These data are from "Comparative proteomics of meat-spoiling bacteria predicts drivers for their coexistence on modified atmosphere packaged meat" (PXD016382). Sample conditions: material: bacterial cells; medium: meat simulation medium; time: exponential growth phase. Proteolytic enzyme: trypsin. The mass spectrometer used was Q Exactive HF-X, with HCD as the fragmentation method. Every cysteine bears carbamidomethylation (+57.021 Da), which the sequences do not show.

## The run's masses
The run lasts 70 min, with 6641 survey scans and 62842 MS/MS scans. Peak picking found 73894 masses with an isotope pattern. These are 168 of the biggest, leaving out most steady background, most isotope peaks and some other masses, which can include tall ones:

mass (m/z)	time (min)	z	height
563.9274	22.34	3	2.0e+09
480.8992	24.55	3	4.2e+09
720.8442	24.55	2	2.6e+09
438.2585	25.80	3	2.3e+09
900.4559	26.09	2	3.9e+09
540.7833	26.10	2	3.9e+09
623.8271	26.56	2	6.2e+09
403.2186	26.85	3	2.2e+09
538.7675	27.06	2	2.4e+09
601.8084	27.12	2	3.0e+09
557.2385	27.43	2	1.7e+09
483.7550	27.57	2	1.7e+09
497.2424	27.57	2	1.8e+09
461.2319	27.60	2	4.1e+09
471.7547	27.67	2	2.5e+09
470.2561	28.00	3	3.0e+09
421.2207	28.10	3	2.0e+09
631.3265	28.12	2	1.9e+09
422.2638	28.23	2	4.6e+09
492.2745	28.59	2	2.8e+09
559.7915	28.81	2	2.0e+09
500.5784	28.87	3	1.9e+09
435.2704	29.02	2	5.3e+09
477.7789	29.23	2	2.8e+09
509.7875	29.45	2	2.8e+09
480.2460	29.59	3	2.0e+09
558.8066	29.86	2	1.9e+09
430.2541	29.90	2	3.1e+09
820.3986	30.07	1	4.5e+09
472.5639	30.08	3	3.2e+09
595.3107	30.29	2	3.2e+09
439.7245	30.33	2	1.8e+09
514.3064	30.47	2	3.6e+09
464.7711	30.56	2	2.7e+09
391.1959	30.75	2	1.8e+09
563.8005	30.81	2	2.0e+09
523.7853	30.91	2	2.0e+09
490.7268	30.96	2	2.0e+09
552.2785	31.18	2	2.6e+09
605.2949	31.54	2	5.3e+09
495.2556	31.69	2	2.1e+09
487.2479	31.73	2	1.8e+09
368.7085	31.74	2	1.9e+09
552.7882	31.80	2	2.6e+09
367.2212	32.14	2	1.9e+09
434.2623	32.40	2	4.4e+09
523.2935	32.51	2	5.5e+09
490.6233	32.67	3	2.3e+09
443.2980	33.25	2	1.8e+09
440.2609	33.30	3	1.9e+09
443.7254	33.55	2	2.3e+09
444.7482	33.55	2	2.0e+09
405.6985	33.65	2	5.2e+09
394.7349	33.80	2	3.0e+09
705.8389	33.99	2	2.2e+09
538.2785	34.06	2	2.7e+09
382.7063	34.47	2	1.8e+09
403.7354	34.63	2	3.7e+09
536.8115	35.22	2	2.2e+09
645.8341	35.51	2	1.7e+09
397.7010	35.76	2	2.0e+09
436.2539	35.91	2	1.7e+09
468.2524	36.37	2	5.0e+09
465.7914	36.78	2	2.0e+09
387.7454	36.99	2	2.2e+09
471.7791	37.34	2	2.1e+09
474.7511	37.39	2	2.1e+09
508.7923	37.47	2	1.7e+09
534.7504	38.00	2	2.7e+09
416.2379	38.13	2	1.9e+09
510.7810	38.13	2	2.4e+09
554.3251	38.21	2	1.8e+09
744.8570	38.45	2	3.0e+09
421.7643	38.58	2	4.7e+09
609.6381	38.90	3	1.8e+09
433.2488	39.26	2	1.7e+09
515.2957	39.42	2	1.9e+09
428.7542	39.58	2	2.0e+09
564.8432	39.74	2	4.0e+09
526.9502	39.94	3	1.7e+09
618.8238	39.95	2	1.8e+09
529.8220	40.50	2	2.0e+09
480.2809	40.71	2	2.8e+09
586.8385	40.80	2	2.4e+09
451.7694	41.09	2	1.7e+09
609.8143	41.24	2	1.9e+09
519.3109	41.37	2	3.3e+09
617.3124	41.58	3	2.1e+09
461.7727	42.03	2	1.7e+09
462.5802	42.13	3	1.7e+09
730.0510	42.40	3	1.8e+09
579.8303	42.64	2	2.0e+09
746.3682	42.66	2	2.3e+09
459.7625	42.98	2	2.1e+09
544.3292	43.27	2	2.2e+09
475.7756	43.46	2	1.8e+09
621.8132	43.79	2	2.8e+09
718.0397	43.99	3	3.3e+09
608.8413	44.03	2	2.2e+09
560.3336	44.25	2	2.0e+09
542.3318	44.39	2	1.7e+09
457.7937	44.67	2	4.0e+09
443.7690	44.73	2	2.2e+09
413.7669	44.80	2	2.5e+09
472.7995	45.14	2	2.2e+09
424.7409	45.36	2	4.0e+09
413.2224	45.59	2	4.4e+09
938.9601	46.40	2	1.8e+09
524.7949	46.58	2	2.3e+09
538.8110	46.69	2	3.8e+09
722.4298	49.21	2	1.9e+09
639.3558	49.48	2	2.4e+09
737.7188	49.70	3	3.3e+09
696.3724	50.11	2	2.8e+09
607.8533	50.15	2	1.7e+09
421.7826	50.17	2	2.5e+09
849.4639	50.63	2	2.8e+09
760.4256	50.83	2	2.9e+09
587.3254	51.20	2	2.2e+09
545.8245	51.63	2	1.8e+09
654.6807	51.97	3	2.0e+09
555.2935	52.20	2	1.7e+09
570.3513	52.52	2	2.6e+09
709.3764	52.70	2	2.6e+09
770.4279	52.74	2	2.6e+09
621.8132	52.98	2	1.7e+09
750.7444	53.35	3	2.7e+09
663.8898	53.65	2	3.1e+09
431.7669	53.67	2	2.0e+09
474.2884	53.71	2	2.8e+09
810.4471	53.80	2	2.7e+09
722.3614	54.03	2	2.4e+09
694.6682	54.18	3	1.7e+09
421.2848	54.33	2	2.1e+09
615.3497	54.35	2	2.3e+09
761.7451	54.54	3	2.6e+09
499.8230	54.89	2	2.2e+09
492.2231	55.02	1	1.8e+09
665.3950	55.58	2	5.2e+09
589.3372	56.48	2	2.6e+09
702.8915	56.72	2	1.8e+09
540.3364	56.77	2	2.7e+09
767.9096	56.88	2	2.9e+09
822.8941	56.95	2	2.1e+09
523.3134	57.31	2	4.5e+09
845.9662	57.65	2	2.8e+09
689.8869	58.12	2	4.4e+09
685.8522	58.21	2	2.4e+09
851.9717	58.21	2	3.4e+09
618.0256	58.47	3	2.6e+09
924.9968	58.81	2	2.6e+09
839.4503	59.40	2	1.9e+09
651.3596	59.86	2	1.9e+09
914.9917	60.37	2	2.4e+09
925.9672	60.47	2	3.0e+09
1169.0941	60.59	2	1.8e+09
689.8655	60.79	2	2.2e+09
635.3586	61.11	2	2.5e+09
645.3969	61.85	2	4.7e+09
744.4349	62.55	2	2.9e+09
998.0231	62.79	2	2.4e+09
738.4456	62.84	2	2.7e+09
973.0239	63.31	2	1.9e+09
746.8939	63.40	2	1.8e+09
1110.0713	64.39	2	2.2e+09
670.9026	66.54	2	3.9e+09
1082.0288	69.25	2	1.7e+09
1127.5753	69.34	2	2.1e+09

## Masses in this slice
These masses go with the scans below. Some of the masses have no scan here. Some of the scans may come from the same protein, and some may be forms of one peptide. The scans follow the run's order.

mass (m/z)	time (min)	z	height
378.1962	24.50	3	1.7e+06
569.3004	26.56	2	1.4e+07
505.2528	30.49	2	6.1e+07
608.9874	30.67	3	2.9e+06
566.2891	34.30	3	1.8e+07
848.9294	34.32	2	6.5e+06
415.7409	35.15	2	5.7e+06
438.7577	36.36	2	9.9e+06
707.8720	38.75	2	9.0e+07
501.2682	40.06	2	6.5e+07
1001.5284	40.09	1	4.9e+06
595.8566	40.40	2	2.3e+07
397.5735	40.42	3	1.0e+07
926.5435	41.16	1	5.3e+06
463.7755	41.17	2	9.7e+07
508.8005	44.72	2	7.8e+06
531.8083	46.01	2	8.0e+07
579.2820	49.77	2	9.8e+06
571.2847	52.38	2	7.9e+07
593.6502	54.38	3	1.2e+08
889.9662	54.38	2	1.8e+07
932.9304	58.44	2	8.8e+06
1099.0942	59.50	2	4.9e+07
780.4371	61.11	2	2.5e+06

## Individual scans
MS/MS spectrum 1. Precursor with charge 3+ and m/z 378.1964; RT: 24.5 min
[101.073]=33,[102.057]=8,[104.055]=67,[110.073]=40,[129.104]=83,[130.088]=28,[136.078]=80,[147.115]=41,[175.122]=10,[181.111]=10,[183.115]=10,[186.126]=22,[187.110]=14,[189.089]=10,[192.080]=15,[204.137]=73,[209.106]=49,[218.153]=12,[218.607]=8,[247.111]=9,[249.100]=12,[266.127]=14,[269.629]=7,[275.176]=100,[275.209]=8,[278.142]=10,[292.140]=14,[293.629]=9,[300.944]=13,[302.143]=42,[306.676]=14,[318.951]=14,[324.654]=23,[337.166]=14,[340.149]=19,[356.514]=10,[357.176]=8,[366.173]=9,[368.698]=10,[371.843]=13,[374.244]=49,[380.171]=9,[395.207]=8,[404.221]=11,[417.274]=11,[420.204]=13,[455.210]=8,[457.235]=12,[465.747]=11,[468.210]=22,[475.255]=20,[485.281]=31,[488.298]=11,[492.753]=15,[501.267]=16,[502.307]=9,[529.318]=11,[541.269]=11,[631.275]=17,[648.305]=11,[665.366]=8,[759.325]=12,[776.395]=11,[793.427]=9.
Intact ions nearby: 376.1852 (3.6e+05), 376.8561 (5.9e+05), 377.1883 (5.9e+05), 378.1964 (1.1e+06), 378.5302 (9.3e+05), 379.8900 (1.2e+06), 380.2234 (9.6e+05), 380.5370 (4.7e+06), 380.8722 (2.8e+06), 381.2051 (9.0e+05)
Peptide call: MAHQYQVAGK (confidence 99%)
From: Signal recognition particle receptor FtsY (ftsY, A0AAW9JYK7)
Fragment ions:
101.073 → imm Q
104.055 → imm M
110.073 → imm H
129.104 → y1-H2O+
130.088 → y1-NH3+
136.078 → imm Y
147.115 → y1+
181.111 → internal-AH-CO
186.126 → y2-H2O+
187.110 → y2-NH3+
204.137 → y2+
209.106 → internal-AH
266.127 → internal-HQ
275.176 → y3+
337.166 → internal-AHQ
340.149 → b3+
374.244 → y4+
380.171 → b6++
457.235 → y8-NH3++
465.747 → y8++
468.210 → b4+
485.281 → y5-NH3+
492.753 → y9-NH3++
501.267 → y9++
502.307 → y5+
631.275 → b5+
665.366 → y6+
759.325 → b6+
776.395 → y7-NH3+
793.427 → y7+

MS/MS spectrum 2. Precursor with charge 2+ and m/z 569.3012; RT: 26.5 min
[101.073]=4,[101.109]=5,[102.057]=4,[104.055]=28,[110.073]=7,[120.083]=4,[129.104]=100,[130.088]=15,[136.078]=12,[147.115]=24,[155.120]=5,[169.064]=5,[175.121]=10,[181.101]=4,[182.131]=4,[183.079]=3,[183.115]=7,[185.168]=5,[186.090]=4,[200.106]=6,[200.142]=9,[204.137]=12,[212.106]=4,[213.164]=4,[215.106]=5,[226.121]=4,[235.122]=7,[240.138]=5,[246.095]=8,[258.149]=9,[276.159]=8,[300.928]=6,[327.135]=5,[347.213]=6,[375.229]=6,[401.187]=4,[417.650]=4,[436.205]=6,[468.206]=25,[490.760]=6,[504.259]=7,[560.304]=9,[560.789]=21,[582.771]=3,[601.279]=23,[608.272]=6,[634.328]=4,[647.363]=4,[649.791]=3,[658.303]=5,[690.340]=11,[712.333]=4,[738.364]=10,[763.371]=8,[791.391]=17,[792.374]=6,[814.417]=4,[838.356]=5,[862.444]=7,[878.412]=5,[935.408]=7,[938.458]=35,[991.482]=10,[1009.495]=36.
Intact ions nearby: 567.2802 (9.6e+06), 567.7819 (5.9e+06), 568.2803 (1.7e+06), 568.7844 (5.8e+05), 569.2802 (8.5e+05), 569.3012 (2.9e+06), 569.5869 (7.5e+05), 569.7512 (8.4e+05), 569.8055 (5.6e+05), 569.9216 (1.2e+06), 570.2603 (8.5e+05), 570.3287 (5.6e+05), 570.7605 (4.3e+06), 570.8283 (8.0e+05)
Peptide call: KAFTGEEVEK (confidence 99%)
From: Signal recognition particle receptor FtsY (ftsY, A0AAW9JYK7)
Fragment ions:
101.109 → a1+
102.057 → imm E
120.083 → imm F
129.104 → y1-H2O+
130.088 → y1-NH3+
147.115 → y1+
182.131 → b2-H2O+
183.115 → b2-NH3+
200.142 → b2+
258.149 → y2-H2O+
276.159 → y2+
347.213 → b3+
375.229 → y3+
560.789 → p-NH3++
634.328 → b6+
690.340 → y6+
763.371 → b7+
791.391 → y7+
862.444 → b8+
938.458 → y8+
991.482 → b9+
1009.495 → y9+

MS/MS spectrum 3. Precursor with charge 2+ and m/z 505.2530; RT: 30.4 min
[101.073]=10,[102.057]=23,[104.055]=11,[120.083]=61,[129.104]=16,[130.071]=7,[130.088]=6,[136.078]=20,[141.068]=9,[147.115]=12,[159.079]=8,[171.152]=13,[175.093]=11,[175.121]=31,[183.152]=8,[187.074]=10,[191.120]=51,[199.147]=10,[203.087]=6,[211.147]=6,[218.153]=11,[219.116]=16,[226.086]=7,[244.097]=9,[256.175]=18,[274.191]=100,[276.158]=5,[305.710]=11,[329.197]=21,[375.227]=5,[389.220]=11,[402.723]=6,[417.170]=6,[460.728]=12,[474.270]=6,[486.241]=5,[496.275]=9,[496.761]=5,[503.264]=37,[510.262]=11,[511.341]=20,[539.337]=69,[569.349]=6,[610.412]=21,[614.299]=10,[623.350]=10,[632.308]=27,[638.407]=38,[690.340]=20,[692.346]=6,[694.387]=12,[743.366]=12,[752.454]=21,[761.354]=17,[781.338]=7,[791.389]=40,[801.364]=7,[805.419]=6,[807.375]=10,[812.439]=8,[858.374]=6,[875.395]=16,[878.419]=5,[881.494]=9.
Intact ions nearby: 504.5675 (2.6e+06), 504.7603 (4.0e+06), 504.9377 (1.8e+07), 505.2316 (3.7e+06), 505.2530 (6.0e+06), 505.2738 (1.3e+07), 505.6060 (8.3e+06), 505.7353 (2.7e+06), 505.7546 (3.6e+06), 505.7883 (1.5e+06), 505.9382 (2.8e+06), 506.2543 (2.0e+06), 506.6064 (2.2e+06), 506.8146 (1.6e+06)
Compared with scan 2, the neutral mass is about 128.10 Da lighter. Shared peaks include that scan's y1+, y2+, y3+, y6+ and y7+. Moved by the same mass: scan 2's b3+ to 219.116 (b2+ here).
Peptide call: AFTGEEVEK (confidence 99%)
From: Signal recognition particle receptor FtsY (ftsY, A0AAW9JYK7)
Fragment ions:
102.057 → imm E
120.083 → imm F
129.104 → y1-H2O+
130.088 → y1-NH3+
147.115 → y1+
191.120 → a2+
219.116 → b2+
276.158 → y2+
375.227 → y3+
417.170 → internal-TGEE
460.728 → y8-H2O++
690.340 → y6+
791.389 → y7+
Likely also present: ATRPLVNEENDVR, 3+, precursor 504.94. Ions: y1+ 175.121, y2+ 274.191, b3+ 329.197, y3+ 389.220, y4+ 503.264, b5+ 539.337, y5+ 632.308, b6+ 638.407, b7+ 752.454, y6+ 761.354, y7+ 875.395, b8+ 881.494

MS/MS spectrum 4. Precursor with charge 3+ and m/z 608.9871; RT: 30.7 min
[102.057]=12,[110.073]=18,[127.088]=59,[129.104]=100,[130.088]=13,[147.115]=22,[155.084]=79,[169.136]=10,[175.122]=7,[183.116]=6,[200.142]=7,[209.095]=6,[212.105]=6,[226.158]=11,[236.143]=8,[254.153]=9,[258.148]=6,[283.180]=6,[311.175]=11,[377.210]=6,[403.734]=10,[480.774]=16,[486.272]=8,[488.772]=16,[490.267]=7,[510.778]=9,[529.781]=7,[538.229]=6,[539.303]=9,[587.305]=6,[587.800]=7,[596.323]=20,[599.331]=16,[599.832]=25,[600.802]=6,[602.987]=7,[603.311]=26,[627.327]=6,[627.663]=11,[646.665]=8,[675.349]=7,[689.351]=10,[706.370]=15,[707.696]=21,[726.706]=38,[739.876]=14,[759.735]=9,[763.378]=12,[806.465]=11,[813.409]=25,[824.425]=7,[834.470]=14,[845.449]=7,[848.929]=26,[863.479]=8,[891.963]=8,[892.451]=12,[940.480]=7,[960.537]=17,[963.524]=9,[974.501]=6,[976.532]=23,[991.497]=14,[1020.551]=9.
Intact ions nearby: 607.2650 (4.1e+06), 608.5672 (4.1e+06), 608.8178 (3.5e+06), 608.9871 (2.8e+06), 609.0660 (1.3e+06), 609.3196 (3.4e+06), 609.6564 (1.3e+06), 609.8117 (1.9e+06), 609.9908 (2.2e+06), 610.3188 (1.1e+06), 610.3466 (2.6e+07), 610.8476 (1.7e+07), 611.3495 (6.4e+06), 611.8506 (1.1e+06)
Compared with scan 2, this peptide measures about 687.35 Da heavier. Shared peaks include that scan's b2+, b7+, b9+ and y1+.
Peptide call: KAFTGEEVEKTEVTEK (confidence 99%)
From: Signal recognition particle receptor FtsY (ftsY, A0AAW9JYK7)
Fragment ions:
102.057 → imm E
129.104 → y1-H2O+
130.088 → y1-NH3+
147.115 → y1+
183.116 → b2-NH3+
200.142 → b2+
258.148 → y2-H2O+
377.210 → y3+
587.305 → y5-H2O+
587.800 → y10-NH3++
596.323 → y10++
602.987 → p-H2O+++
603.311 → p-NH3+++
675.349 → b12++
689.351 → y12++
706.370 → y6+
739.876 → y13++
763.378 → b7+
813.409 → y14++
834.470 → y7+
848.929 → y15++
991.497 → b9+

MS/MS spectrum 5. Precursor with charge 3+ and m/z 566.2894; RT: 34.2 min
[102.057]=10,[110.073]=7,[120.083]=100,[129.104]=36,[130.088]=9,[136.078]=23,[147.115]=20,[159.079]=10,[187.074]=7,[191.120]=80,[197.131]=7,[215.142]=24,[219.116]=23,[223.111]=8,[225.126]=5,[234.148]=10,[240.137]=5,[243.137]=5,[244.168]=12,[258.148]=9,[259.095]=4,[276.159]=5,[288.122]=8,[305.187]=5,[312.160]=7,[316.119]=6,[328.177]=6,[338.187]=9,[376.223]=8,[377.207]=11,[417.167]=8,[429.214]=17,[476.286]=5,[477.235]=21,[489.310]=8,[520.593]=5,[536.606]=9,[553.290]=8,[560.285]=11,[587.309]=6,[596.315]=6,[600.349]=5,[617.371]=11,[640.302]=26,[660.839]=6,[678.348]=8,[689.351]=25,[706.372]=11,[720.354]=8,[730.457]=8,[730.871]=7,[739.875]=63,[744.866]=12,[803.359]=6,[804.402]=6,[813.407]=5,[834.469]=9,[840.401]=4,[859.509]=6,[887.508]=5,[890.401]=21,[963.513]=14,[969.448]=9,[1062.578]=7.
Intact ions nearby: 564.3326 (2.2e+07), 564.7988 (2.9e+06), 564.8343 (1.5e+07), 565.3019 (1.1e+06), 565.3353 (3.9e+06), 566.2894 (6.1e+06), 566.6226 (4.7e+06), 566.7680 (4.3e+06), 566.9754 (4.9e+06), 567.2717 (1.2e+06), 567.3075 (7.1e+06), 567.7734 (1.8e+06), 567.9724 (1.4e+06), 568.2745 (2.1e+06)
Compared with scan 4, the neutral mass is about 128.09 Da lighter. Shared peaks include scan 4's y1+, y3+, y6+, y7+, y10++, y12++, y13++ and y14++.
Peptide call: AFTGEEVEKTEVTEK (confidence 99%)
From: Signal recognition particle receptor FtsY (ftsY, A0AAW9JYK7)
Fragment ions:
102.057 → imm E
120.083 → imm F
129.104 → y1-H2O+
130.088 → y1-NH3+
147.115 → y1+
159.079 → internal-TG
187.074 → internal-GE
191.120 → a2+
219.116 → b2+
258.148 → y2-H2O+
259.095 → internal-EE
276.159 → y2+
288.122 → internal-TGE
316.119 → internal-GEE
377.207 → y3+
417.167 → internal-TGEE
560.285 → p-H2O+++
587.309 → y5-H2O+
596.315 → y10++
660.839 → y11++
689.351 → y12++
706.372 → y6+
730.871 → y13-H2O++
739.875 → y13++
804.402 → y14-H2O++
813.407 → y14++
834.469 → y7+
963.513 → y8+
1062.578 → y9+

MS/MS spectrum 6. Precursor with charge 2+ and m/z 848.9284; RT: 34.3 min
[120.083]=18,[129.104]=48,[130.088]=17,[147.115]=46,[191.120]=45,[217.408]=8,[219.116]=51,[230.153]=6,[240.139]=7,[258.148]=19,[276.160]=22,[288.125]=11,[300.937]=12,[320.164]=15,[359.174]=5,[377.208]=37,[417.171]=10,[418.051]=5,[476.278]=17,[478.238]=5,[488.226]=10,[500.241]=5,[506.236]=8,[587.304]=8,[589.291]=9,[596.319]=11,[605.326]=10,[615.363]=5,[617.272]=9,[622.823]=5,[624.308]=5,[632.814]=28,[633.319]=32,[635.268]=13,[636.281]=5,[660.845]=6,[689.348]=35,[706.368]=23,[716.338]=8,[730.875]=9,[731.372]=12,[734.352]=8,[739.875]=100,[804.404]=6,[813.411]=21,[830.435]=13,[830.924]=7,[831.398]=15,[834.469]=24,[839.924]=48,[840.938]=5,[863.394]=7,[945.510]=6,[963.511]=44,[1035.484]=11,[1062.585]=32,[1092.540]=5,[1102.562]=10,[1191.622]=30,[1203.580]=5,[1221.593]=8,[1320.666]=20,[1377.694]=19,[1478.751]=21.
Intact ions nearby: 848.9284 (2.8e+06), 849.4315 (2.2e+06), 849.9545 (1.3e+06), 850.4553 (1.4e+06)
The same neutral mass as scan 5, at another charge and at about the same time. Shared peaks include that scan's y7+, y8+, y9+, y10++, y11++, y12++, y13++ and y14++.
Peptide call: AFTGEEVEKTEVTEK (confidence 99%)
From: Signal recognition particle receptor FtsY (ftsY, A0AAW9JYK7)
Fragment ions:
120.083 → imm F
129.104 → y1-H2O+
130.088 → y1-NH3+
147.115 → y1+
191.120 → a2+
219.116 → b2+
230.153 → internal-KT
258.148 → y2-H2O+
276.160 → y2+
288.125 → internal-TGE
320.164 → b3+
359.174 → b4-H2O+
377.208 → y3+
417.171 → internal-TGEE
476.278 → y4+
478.238 → a5+
488.226 → b5-H2O+
506.236 → b5+
587.304 → y5-H2O+
596.319 → y10++
605.326 → y5+
617.272 → b6-H2O+
635.268 → b6+
660.845 → y11++
689.348 → y12++
706.368 → y6+
716.338 → b7-H2O+
730.875 → y13-H2O++
731.372 → y13-NH3++
734.352 → b7+
739.875 → y13++
804.404 → y14-H2O++
813.411 → y14++
834.469 → y7+
839.924 → p-H2O++
863.394 → b8+
945.510 → y8-H2O+
963.511 → y8+
1062.585 → y9+
1092.540 → b10+
1191.622 → y10+
1203.580 → b11-H2O+
1221.593 → b11+
1320.666 → y11+
1377.694 → y12+
1478.751 → y13+

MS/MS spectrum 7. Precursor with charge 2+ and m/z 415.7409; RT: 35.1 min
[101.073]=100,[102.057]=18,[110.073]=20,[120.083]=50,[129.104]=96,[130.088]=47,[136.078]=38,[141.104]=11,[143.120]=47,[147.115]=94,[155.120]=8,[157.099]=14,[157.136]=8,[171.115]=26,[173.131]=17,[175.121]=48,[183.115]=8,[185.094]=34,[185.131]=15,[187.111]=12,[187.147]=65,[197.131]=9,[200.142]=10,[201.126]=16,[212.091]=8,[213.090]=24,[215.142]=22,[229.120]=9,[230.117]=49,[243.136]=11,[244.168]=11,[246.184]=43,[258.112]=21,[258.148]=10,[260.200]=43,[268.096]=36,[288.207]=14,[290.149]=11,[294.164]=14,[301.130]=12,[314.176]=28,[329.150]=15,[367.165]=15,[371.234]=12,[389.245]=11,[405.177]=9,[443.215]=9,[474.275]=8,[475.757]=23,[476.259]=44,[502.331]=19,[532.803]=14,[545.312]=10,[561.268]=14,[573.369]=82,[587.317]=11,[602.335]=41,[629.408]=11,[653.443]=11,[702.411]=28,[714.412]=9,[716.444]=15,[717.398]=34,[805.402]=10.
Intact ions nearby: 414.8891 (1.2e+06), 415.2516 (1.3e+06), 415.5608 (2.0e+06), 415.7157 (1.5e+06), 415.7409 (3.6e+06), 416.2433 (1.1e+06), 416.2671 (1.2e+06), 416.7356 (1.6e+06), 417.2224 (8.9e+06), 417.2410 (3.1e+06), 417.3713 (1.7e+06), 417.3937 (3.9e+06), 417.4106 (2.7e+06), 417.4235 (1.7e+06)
Peptide call: QEAIIEK (confidence 95%)
From: Signal recognition particle receptor FtsY (ftsY, A0AAW9JYK7)
Fragment ions:
101.073 → a1+
102.057 → imm E
129.104 → y1-H2O+
130.088 → y1-NH3+
147.115 → y1+
230.117 → a2+
258.112 → b2+
258.148 → y2-H2O+
314.176 → internal-EAI
329.150 → b3+
371.234 → y3-H2O+
389.245 → y3+
502.331 → y4+
573.369 → y5+
702.411 → y6+

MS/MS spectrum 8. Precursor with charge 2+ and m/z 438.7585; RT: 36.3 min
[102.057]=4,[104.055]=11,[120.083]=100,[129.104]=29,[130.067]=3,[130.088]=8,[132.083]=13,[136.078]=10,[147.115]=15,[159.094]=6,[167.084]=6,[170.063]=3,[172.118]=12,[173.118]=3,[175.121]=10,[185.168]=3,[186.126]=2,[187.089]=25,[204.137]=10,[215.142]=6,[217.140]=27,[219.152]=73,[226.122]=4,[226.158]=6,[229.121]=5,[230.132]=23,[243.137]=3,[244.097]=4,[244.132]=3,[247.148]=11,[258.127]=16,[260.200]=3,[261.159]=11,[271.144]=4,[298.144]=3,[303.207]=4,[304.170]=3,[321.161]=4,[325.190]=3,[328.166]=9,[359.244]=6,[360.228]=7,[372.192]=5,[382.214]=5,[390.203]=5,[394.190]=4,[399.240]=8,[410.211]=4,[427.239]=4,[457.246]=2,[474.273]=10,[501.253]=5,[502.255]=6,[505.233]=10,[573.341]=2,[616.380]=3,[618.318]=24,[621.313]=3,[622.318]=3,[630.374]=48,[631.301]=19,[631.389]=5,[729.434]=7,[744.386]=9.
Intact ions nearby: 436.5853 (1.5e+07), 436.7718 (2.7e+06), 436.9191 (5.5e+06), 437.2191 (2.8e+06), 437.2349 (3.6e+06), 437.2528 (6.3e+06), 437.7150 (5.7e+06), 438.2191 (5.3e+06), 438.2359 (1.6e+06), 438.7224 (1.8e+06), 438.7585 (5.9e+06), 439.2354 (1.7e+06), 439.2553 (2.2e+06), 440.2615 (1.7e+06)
Peptide call: FVGVNGVGK (confidence 99%)
From: Signal recognition particle receptor FtsY (ftsY, A0AAW9JYK7)
Fragment ions:
120.083 → imm F
129.104 → y1-H2O+
130.088 → y1-NH3+
147.115 → y1+
186.126 → y2-H2O+
204.137 → y2+
219.152 → a2+
247.148 → b2+
271.144 → internal-GVN
303.207 → y3+
304.170 → b3+
328.166 → internal-GVNG
360.228 → y4+
457.246 → y5-NH3+
474.273 → y5+
573.341 → y6+
729.434 → y8+

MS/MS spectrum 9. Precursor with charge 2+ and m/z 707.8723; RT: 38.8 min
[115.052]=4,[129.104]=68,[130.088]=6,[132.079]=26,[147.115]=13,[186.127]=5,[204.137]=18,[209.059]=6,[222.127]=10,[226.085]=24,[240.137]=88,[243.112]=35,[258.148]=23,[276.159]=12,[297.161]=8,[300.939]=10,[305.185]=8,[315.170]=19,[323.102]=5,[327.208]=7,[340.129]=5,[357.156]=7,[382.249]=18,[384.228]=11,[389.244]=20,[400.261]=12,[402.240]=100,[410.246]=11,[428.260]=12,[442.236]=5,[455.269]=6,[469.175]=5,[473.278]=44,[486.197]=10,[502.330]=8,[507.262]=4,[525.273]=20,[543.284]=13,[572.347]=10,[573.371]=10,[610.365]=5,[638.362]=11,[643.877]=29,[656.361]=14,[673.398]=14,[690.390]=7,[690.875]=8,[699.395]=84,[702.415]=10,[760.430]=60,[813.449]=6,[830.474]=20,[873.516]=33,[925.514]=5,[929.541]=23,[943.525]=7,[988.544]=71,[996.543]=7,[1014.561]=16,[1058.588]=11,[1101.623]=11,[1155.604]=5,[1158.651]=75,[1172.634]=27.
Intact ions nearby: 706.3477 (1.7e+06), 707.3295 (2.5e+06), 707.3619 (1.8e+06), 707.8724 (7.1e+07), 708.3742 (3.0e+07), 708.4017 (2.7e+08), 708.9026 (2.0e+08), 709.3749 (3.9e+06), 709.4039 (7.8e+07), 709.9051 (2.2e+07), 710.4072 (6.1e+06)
Compared with scan 7, the neutral mass is about 584.26 Da heavier. The peaks in common include scan 7's y1+, y3+, y4+, y5+ and y6+.
Peptide call: NQNEVQEAIIEK (confidence 99%)
From: Signal recognition particle receptor FtsY (ftsY, A0AAW9JYK7)
Fragment ions:
129.104 → y1-H2O+
130.088 → y1-NH3+
147.115 → y1+
226.085 → b2-NH3+
243.112 → b2+
258.148 → y2-H2O+
276.159 → y2+
340.129 → b3-NH3+
357.156 → b3+
389.244 → y3+
442.236 → internal-QEAI
469.175 → b4-NH3+
486.197 → b4+
502.330 → y4+
573.371 → y5+
702.415 → y6+
813.449 → y7-NH3+
830.474 → y7+
929.541 → y8+
1058.588 → y9+
1155.604 → y10-NH3+
1172.634 → y10+
Likely also present: EKGIDISTVAPTGK, 2+, precursor 708.40. Ions: y2+ 204.137, y3+ 305.185, b3+ 315.170, y4+ 402.240, y5+ 473.278, b5+ 543.284, y6+ 572.347, y7+ 673.398, y8+ 760.430, y9+ 873.516, b9+ 943.525, y10+ 988.544, b10+ 1014.561, y11+ 1101.623, y12+ 1158.651

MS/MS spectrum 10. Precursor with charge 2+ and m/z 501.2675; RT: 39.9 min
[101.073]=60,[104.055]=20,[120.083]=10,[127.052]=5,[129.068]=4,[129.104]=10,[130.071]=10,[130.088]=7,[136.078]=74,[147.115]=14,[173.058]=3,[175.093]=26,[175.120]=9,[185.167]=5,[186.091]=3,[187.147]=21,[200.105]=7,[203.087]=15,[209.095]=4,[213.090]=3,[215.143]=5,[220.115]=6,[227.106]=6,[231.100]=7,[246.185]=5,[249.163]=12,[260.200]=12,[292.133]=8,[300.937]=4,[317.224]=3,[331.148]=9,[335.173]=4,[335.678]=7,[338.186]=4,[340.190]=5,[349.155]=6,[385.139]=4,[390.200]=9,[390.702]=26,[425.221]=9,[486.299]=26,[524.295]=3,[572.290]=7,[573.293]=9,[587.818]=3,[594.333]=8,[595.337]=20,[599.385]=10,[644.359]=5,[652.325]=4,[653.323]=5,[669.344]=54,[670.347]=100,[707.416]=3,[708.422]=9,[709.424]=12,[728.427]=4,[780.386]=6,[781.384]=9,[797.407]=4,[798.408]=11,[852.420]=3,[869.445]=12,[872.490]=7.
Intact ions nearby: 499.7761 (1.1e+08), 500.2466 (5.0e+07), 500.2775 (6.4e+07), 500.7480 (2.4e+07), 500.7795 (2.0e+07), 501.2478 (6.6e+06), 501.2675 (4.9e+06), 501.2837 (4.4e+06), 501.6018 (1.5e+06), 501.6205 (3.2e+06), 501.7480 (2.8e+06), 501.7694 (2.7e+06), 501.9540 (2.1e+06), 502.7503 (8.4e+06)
Peptide call: GDTEIPEIK (confidence 90%)
From: Signal recognition particle receptor FtsY (ftsY, A0AAW9JYK7)
Fragment ions:
129.104 → y1-H2O+
130.088 → y1-NH3+
147.115 → y1+
173.058 → b2+
260.200 → y2+
385.139 → b4-H2O+
486.299 → y4+
599.385 → y5+
728.427 → y6+
Likely also present: MAQPFSYR, 2+, precursor 500.24. Ions: y1+ 175.120, b2+ 203.087, b3+ 331.148, y2+ 338.186, y3+ 425.221, y4+ 572.290, y5+ 669.344, y6+ 797.407

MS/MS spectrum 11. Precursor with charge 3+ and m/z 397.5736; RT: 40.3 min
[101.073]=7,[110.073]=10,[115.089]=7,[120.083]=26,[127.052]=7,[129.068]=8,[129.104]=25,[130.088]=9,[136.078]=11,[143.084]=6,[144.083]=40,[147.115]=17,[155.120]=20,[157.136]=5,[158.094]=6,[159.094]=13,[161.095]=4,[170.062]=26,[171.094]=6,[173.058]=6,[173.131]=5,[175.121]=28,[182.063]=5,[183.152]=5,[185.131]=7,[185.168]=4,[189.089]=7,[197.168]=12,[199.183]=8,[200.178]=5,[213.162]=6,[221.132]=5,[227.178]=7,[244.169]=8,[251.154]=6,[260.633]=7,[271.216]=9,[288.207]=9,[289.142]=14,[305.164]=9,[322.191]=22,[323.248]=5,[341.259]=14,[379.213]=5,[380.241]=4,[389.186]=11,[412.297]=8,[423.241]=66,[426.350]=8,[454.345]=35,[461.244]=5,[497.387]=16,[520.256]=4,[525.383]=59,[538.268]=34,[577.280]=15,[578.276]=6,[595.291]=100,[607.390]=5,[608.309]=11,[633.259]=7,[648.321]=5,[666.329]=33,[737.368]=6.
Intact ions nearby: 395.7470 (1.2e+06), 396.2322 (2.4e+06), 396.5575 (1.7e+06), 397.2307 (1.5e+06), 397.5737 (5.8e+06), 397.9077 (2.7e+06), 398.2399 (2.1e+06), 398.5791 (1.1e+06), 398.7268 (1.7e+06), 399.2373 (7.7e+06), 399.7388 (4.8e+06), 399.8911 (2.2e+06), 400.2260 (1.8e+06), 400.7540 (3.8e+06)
Peptide call: KVLLAAGDTFR (confidence 99%)
From: Signal recognition particle receptor FtsY (ftsY, A0AAW9JYK7)
Fragment ions:
101.073 → internal-AG-CO
115.089 → internal-AA-CO
120.083 → imm F
129.068 → internal-AG
143.084 → internal-AA
157.136 → internal-LA-CO
158.094 → y1-NH3+
173.058 → internal-GD
175.121 → y1+
185.131 → internal-LA
185.168 → internal-VL-CO
199.183 → internal-LL-CO
200.178 → a2+
213.162 → internal-VL
227.178 → internal-LL
260.633 → y4-H2O++
289.142 → y5-H2O++
305.164 → y2-NH3+
322.191 → y2+
323.248 → b3-H2O+
341.259 → b3+
423.241 → y3+
426.350 → a4+
454.345 → b4+
497.387 → a5+
520.256 → y4-H2O+
525.383 → b5+
538.268 → y4+
577.280 → y5-H2O+
595.291 → y5+
648.321 → y6-H2O+
666.329 → y6+
737.368 → y7+

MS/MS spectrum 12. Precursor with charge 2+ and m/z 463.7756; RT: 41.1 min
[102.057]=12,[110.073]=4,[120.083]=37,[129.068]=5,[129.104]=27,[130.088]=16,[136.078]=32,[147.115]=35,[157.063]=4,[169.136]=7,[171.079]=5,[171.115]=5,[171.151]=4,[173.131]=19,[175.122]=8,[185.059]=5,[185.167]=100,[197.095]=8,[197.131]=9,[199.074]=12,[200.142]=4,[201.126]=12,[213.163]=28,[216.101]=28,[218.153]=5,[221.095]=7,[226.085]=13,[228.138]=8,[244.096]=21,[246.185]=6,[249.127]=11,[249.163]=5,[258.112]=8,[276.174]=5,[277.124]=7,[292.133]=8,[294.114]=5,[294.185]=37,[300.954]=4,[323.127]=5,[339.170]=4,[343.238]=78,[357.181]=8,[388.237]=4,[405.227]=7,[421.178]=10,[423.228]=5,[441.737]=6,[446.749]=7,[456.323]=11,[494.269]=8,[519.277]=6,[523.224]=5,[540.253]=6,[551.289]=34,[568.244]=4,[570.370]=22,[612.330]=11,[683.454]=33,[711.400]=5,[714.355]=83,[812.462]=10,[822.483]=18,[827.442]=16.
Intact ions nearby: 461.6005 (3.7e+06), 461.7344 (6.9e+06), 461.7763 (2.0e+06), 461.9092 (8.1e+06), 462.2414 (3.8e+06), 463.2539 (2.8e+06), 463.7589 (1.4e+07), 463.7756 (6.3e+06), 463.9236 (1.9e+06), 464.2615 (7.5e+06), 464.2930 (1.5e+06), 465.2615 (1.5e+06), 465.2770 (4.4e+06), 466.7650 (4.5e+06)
Peptide call: NELNIPVK (confidence 99%)
From: Signal recognition particle receptor FtsY (ftsY, A0AAW9JYK7)
Fragment ions:
102.057 → imm E
129.104 → y1-H2O+
130.088 → y1-NH3+
147.115 → y1+
216.101 → a2+
226.085 → b2-H2O+
244.096 → b2+
246.185 → y2+
339.170 → b3-H2O+
343.238 → y3+
357.181 → b3+
456.323 → y4+
570.370 → y5+
683.454 → y6+
Likely also present: VLYGAEFK, 2+, precursor 463.76. Ions: b2+ 213.163, y2+ 294.185, y3+ 423.228, y4+ 494.269, y5+ 551.289, y6+ 714.355, y7+ 827.442

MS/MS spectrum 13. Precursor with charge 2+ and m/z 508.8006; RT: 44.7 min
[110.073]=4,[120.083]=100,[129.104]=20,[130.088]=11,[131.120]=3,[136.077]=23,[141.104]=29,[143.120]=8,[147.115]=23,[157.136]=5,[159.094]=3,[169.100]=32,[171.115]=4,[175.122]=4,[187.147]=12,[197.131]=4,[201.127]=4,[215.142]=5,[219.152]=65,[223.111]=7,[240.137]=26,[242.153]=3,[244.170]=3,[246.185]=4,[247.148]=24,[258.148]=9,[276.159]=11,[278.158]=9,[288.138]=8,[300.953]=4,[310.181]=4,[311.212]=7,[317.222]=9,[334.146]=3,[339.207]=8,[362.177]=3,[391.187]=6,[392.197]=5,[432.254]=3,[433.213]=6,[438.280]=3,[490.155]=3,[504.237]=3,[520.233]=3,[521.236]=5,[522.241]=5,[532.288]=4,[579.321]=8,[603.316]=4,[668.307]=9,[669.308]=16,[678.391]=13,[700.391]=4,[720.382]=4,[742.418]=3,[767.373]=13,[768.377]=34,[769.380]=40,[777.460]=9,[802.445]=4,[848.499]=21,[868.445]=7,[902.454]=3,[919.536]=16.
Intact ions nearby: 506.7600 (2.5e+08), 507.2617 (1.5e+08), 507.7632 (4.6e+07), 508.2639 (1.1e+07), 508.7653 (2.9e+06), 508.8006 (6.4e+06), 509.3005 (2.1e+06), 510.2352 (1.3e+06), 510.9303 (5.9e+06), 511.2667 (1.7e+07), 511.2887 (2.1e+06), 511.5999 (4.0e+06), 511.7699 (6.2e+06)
Peptide call: PAAVVFDAVK (confidence 99%)
From: Signal recognition particle receptor FtsY (ftsY, A0AAW9JYK7)
Fragment ions:
120.083 → imm F
129.104 → y1-H2O+
130.088 → y1-NH3+
141.104 → a2+
143.120 → internal-AV-CO
147.115 → y1+
169.100 → b2+
171.115 → internal-AV
219.152 → internal-VF-CO
240.137 → b3+
242.153 → internal-AAV
246.185 → y2+
247.148 → internal-VF
311.212 → a4+
317.222 → y3+
334.146 → internal-FDA
339.207 → b4+
362.177 → internal-VFD
432.254 → y4+
433.213 → internal-VFDA
438.280 → b5+
579.321 → y5+
678.391 → y6+
777.460 → y7+
848.499 → y8+
919.536 → y9+

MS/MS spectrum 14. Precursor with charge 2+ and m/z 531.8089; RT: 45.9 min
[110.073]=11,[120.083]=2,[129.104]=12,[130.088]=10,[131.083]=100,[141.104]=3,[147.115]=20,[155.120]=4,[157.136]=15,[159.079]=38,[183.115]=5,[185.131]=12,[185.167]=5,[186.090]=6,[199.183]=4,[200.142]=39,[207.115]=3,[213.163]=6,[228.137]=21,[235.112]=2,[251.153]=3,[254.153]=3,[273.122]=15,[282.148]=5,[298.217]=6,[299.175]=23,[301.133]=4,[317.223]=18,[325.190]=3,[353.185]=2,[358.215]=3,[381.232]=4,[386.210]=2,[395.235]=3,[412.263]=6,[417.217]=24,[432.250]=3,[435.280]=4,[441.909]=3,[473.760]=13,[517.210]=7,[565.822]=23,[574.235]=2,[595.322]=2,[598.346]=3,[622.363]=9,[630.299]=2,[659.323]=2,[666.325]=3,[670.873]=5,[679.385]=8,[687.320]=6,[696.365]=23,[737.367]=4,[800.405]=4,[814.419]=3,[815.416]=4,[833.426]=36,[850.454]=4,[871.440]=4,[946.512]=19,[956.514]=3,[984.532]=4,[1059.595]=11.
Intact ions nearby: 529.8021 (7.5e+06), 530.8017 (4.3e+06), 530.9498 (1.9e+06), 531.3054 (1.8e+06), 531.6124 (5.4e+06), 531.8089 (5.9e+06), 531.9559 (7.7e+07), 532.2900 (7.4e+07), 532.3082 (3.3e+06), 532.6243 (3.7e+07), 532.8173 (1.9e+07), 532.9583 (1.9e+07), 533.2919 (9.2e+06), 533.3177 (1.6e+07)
Against scan 11, this peptide measures about 128.10 Da lighter. The peaks in common include that scan's y6+ and y7+. Shifted by that mass: scan 11's b3+ to 213.163 (b2+ here).
Peptide call: VLLAAGDTFR (confidence 90%)
From: Signal recognition particle receptor FtsY (ftsY, A0AAW9JYK7)
Fragment ions:
120.083 → imm F
185.167 → a2+
213.163 → b2+
417.217 → y8-NH3++
473.760 → y9-NH3++
622.363 → b7-H2O+
666.325 → y6+
737.367 → y7+
833.426 → y8-NH3+
850.454 → y8+
946.512 → y9-NH3+

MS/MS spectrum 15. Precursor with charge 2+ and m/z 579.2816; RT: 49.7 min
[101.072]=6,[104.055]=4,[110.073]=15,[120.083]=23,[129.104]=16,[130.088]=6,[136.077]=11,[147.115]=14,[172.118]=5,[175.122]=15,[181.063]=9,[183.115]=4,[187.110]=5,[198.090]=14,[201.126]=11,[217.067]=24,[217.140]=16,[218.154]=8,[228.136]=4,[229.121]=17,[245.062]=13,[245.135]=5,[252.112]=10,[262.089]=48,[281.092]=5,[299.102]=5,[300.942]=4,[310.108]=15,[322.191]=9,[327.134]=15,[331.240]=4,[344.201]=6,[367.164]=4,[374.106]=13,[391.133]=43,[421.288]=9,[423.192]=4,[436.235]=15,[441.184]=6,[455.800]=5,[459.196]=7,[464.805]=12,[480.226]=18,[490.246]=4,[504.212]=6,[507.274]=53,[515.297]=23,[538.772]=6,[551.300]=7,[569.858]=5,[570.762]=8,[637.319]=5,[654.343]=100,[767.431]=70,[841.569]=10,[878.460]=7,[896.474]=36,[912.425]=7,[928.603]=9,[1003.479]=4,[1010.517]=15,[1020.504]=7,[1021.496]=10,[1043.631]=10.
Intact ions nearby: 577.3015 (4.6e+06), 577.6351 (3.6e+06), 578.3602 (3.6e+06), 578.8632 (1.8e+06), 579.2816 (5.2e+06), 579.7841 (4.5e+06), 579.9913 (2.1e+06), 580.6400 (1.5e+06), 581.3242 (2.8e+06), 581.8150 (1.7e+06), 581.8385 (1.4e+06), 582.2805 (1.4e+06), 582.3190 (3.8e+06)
Peptide call: M(+15.99)NELFANFR (confidence 99%)
From: Signal recognition particle receptor FtsY (ftsY, A0AAW9JYK7)
Fragment ions:
104.055 → imm M
120.083 → imm F
175.122 → y1+
198.090 → b2-CH4SO+
245.062 → b2-NH3+
262.089 → b2+
322.191 → y2+
327.134 → b3-CH4SO+
374.106 → b3-NH3+
391.133 → b3+
436.235 → y3+
480.226 → internal-FANF
490.246 → y4-NH3+
507.274 → y4+
637.319 → y5-NH3+
654.343 → y5+
767.431 → y6+
878.460 → y7-H2O+
896.474 → y7+
1010.517 → y8+

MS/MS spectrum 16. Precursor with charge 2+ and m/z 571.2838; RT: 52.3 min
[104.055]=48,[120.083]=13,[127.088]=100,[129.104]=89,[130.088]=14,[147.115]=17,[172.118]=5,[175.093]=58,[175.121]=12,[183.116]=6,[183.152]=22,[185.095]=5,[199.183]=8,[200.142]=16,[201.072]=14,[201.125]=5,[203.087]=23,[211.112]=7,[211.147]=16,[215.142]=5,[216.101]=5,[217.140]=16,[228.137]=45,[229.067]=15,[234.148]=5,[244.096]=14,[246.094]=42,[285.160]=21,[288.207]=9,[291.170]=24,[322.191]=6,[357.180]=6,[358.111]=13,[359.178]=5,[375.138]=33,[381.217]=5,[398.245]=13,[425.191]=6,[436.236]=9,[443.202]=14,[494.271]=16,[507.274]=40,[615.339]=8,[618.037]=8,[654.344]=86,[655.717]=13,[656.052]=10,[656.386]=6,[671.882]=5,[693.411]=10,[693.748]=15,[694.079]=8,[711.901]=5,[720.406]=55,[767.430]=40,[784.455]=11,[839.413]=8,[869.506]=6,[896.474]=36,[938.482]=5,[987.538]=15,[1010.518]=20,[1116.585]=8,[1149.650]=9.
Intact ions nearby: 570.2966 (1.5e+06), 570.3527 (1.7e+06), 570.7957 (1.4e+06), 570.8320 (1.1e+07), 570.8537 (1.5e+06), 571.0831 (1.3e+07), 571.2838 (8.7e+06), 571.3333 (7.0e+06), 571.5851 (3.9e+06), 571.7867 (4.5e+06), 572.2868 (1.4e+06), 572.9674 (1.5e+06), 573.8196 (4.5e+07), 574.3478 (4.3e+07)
Against scan 15, this peptide measures about 16.00 Da lighter. Shared peaks include that scan's y1+, y2+, y3+, y4+, y5+, y6+, y7+ and y8+. Moved by the same mass: scan 15's b2+ to 246.094, b3+ to 375.138.
Peptide call: MNELFANFR (confidence 99%)
From: Signal recognition particle receptor FtsY (ftsY, A0AAW9JYK7)
Fragment ions:
104.055 → imm M
120.083 → imm F
175.121 → y1+
229.067 → b2-NH3+
246.094 → b2+
322.191 → y2+
357.180 → internal-NEL
358.111 → b3-NH3+
375.138 → b3+
436.236 → y3+
507.274 → y4+
654.344 → y5+
767.430 → y6+
896.474 → y7+
1010.518 → y8+

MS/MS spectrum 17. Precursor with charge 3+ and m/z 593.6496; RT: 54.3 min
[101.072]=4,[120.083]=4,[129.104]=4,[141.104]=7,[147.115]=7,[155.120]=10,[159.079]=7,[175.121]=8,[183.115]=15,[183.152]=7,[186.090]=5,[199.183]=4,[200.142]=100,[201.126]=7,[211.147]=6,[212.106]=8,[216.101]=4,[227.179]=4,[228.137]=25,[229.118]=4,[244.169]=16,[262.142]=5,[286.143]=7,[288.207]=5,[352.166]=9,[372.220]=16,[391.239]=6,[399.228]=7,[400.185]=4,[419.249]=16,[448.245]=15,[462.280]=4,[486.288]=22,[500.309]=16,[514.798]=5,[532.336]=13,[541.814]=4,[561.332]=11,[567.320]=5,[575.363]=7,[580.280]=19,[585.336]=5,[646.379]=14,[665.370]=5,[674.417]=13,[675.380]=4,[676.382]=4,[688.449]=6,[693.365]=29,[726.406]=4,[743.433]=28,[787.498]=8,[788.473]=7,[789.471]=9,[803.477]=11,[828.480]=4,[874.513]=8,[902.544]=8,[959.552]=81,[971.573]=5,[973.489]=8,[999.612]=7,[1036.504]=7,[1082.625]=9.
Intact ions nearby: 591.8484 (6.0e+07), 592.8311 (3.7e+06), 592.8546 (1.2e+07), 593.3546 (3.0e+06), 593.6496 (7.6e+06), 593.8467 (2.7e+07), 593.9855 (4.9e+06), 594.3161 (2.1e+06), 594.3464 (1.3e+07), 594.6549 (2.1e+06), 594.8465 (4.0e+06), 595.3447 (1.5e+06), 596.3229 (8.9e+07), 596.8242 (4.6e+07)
Peptide call: VDHLDIIDDPNIMIR (confidence 99%)
From: acylphosphatase (RAK27_06555, A0AAW9JSR4)
Fragment ions:
175.121 → y1+
288.207 → y2+
352.166 → b3+
372.220 → y6++
419.249 → y3+
532.336 → y4+
580.280 → b5+
646.379 → y5+
665.370 → a6+
693.365 → b6+
726.406 → y6-NH3+
743.433 → y6+
973.489 → y8+
1036.504 → b9+
Likely also present: TGGPADILAFPK, 2+, precursor 593.83. Ions: y1+ 147.115, b2+ 159.079, b3+ 216.101, y2+ 244.169, y3+ 391.239, y4+ 462.280, y5+ 575.363, y6+ 688.449, y7+ 803.477, y8+ 874.513, y9+ 971.573

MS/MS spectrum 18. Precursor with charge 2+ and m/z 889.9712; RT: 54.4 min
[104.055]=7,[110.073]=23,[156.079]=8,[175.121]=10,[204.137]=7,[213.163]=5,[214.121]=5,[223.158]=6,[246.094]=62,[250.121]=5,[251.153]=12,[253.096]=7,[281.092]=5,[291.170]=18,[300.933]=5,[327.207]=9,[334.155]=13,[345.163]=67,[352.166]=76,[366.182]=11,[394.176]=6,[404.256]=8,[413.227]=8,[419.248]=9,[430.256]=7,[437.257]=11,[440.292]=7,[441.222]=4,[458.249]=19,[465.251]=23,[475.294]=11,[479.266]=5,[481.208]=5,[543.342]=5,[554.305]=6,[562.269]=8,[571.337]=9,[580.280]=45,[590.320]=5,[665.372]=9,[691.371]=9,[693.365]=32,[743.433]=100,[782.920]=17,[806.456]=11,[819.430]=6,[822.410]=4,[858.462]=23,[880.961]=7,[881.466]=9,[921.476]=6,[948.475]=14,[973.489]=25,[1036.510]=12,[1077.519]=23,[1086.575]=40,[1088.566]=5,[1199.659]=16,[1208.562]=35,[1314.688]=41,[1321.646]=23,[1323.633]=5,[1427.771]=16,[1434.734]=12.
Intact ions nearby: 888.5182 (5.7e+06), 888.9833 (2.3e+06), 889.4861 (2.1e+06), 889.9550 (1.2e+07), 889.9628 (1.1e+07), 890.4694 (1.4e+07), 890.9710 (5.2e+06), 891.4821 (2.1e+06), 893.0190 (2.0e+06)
Same neutral mass as scan 17, at another charge and at about the same time. The peaks in common include scan 17's b3+, b5+, b6+, b9+, y1+, y3+, y6+ and y8+.
Peptide call: VDHLDIIDDPNIMIR (confidence 99%)
From: acylphosphatase (RAK27_06555, A0AAW9JSR4)
Fragment ions:
104.055 → imm M
110.073 → imm H
175.121 → y1+
223.158 → internal-HL-CO
251.153 → internal-HL
253.096 → internal-DH
334.155 → b3-H2O+
352.166 → b3+
366.182 → internal-DHL
419.248 → y3+
437.257 → a4+
465.251 → b4+
479.266 → internal-HLDI
481.208 → internal-DHLD
562.269 → b5-H2O+
580.280 → b5+
665.372 → a6+
693.365 → b6+
743.433 → y6+
782.920 → y13++
806.456 → b7+
858.462 → y7+
880.961 → p-H2O++
881.466 → p-H2O++ isotope
921.476 → b8+
973.489 → y8+
1036.510 → b9+
1086.575 → y9+
1199.659 → y10+
1314.688 → y11+
1427.771 → y12+
Likely also present: MNVLLMEEQTDALSGK, 2+, precursor 889.94. Ions: y2+ 204.137, b2+ 246.094, y3+ 291.170, b3+ 345.163, y4+ 404.256, b4+ 458.249, y5+ 475.294, b5+ 571.337, y6+ 590.320, y7+ 691.371, y8+ 819.430, y9+ 948.475, y10+ 1077.519, y11+ 1208.562, y12+ 1321.646, y13+ 1434.734

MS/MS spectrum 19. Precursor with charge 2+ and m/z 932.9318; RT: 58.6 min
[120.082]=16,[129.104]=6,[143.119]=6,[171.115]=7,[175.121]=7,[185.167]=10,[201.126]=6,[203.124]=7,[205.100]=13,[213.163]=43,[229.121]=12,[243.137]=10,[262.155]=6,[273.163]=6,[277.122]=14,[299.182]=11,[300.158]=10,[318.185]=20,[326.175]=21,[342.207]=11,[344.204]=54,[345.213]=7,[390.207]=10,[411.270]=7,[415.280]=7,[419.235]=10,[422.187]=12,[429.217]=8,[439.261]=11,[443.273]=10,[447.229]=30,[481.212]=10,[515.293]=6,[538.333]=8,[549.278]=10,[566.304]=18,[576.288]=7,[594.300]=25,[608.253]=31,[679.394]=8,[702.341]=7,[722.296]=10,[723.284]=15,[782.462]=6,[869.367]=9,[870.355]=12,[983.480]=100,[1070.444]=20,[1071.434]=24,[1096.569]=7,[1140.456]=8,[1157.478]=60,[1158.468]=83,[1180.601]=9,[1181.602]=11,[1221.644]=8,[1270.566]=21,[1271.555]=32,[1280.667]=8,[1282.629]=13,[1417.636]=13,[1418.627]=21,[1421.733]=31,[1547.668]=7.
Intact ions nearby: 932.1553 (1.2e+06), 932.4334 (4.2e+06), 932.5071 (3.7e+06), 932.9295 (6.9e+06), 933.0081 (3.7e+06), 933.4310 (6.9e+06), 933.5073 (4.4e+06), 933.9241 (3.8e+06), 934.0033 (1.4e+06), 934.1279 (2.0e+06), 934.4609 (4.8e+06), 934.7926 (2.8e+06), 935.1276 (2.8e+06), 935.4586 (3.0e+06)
Peptide call: no peptide assigned

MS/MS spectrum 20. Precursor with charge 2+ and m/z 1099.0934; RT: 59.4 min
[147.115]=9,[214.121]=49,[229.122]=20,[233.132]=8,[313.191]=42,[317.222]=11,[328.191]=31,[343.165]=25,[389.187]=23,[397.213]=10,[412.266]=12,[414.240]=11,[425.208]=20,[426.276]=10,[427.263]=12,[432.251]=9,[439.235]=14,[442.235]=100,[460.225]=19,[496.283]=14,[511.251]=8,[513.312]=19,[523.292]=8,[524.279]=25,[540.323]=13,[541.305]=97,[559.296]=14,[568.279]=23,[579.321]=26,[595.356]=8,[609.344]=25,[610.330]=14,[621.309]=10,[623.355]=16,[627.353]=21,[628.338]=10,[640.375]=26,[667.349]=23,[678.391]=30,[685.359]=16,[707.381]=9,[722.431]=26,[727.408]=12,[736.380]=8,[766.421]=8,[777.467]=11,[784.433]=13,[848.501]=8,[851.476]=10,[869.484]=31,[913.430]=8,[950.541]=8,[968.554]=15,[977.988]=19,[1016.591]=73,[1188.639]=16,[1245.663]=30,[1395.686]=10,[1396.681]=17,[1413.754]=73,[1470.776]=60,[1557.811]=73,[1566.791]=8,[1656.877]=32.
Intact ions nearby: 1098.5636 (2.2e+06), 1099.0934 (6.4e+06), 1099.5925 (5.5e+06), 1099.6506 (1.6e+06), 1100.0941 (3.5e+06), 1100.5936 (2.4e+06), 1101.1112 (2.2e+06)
Relative to scan 13, the neutral mass is about 1180.59 Da heavier. The peaks in common include that scan's y1+, y3+, y4+, y5+, y6+, y7+ and y8+.
Peptide call: VNVEVVSGPAGGDPAAVVFDAVK (confidence 98%)
From: Signal recognition particle receptor FtsY (ftsY, A0AAW9JYK7)
Fragment ions:
147.115 → y1+
214.121 → b2+
229.122 → internal-VE
313.191 → b3+
317.222 → y3+
328.191 → internal-VEV
343.165 → internal-NVE
414.240 → y4-H2O+
425.208 → b4-NH3+
427.263 → internal-VEVV
432.251 → y4+
442.235 → b4+
513.312 → a5+
523.292 → b5-H2O+
524.279 → b5-NH3+
541.305 → b5+
579.321 → y5+
640.375 → b6+
678.391 → y6+
707.381 → y15++
727.408 → b7+
766.421 → b8-H2O+
777.467 → y7+
784.433 → b8+
848.501 → y8+
1016.591 → y10+
1188.639 → y12+
1245.663 → y13+
1413.754 → y15+
1470.776 → y16+
1557.811 → y17+
1656.877 → y18+

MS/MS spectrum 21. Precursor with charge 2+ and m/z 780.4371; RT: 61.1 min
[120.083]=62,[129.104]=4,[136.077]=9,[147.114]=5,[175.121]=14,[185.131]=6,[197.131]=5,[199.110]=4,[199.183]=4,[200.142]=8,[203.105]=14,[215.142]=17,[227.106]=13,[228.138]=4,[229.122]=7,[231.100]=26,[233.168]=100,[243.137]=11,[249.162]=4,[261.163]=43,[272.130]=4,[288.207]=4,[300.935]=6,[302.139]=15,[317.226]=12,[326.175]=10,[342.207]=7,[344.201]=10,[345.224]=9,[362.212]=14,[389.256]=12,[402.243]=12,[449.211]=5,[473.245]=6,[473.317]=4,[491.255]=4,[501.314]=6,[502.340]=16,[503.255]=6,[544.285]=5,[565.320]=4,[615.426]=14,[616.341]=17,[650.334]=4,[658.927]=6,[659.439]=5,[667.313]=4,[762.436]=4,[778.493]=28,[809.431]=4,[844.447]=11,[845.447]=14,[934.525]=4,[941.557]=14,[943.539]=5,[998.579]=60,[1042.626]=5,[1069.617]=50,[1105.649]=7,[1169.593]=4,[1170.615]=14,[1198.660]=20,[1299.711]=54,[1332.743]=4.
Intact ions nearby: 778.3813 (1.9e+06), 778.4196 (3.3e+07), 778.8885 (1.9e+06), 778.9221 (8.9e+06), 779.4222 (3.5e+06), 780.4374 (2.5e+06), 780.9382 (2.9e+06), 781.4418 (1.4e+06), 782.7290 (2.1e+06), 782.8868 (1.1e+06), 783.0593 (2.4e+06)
Peptide call: NIDGLLQQIGGIYR (confidence 45%); alternatively something unlisted (confidence 55%)
From: GHKL domain-containing protein (RAK27_14815, A0AAW9K8W7), if the peptide is right
Fragment ions:
136.077 → imm Y
175.121 → y1+
200.142 → a2+
228.138 → b2+
565.320 → y5+
934.525 → y8+
1332.743 → y12+

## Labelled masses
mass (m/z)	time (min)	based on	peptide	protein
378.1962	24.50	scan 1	MAHQYQVAGK	ftsY
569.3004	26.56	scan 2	KAFTGEEVEK	ftsY
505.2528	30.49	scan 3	AFTGEEVEK	ftsY
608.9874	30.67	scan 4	KAFTGEEVEKTEVTEK	ftsY
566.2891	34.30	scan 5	AFTGEEVEKTEVTEK	ftsY
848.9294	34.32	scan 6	AFTGEEVEKTEVTEK	ftsY
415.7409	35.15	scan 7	QEAIIEK	ftsY
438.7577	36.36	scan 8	FVGVNGVGK	ftsY
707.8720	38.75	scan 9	NQNEVQEAIIEK	ftsY
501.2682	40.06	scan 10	GDTEIPEIK	ftsY
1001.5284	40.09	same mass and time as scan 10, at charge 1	GDTEIPEIK	ftsY
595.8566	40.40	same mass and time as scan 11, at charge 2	KVLLAAGDTFR	ftsY
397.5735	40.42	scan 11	KVLLAAGDTFR	ftsY
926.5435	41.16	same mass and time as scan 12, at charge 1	NELNIPVK	ftsY
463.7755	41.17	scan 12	NELNIPVK	ftsY
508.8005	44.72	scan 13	PAAVVFDAVK	ftsY
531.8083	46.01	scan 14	VLLAAGDTFR	ftsY
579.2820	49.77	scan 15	M(+15.99)NELFANFR	ftsY
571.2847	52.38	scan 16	MNELFANFR	ftsY
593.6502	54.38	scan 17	VDHLDIIDDPNIMIR	acylphosphatase (A0AAW9JSR4)
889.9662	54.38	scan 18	VDHLDIIDDPNIMIR	acylphosphatase (A0AAW9JSR4)
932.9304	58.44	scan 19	unknown	-
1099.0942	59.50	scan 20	VNVEVVSGPAGGDPAAVVFDAVK	ftsY
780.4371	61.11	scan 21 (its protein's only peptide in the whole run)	NIDGLLQQIGGIYR (only a guess)	GHKL domain-containing protein (A0AAW9K8W7), if the peptide is right (rests on one peptide)

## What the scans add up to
- Scans 1, 2, 3, 4, 5, 6, 7, 8, 9, 10, 11, 12, 13, 14, 15, 16 and 20: 15 peptides of Signal recognition particle receptor FtsY (ftsY, A0AAW9JYK7). These scans cover residues 9-24, 40-48, 90-101, 109-117, 128-136, 143-163, 177-199 and 292-299 of its 331 residues.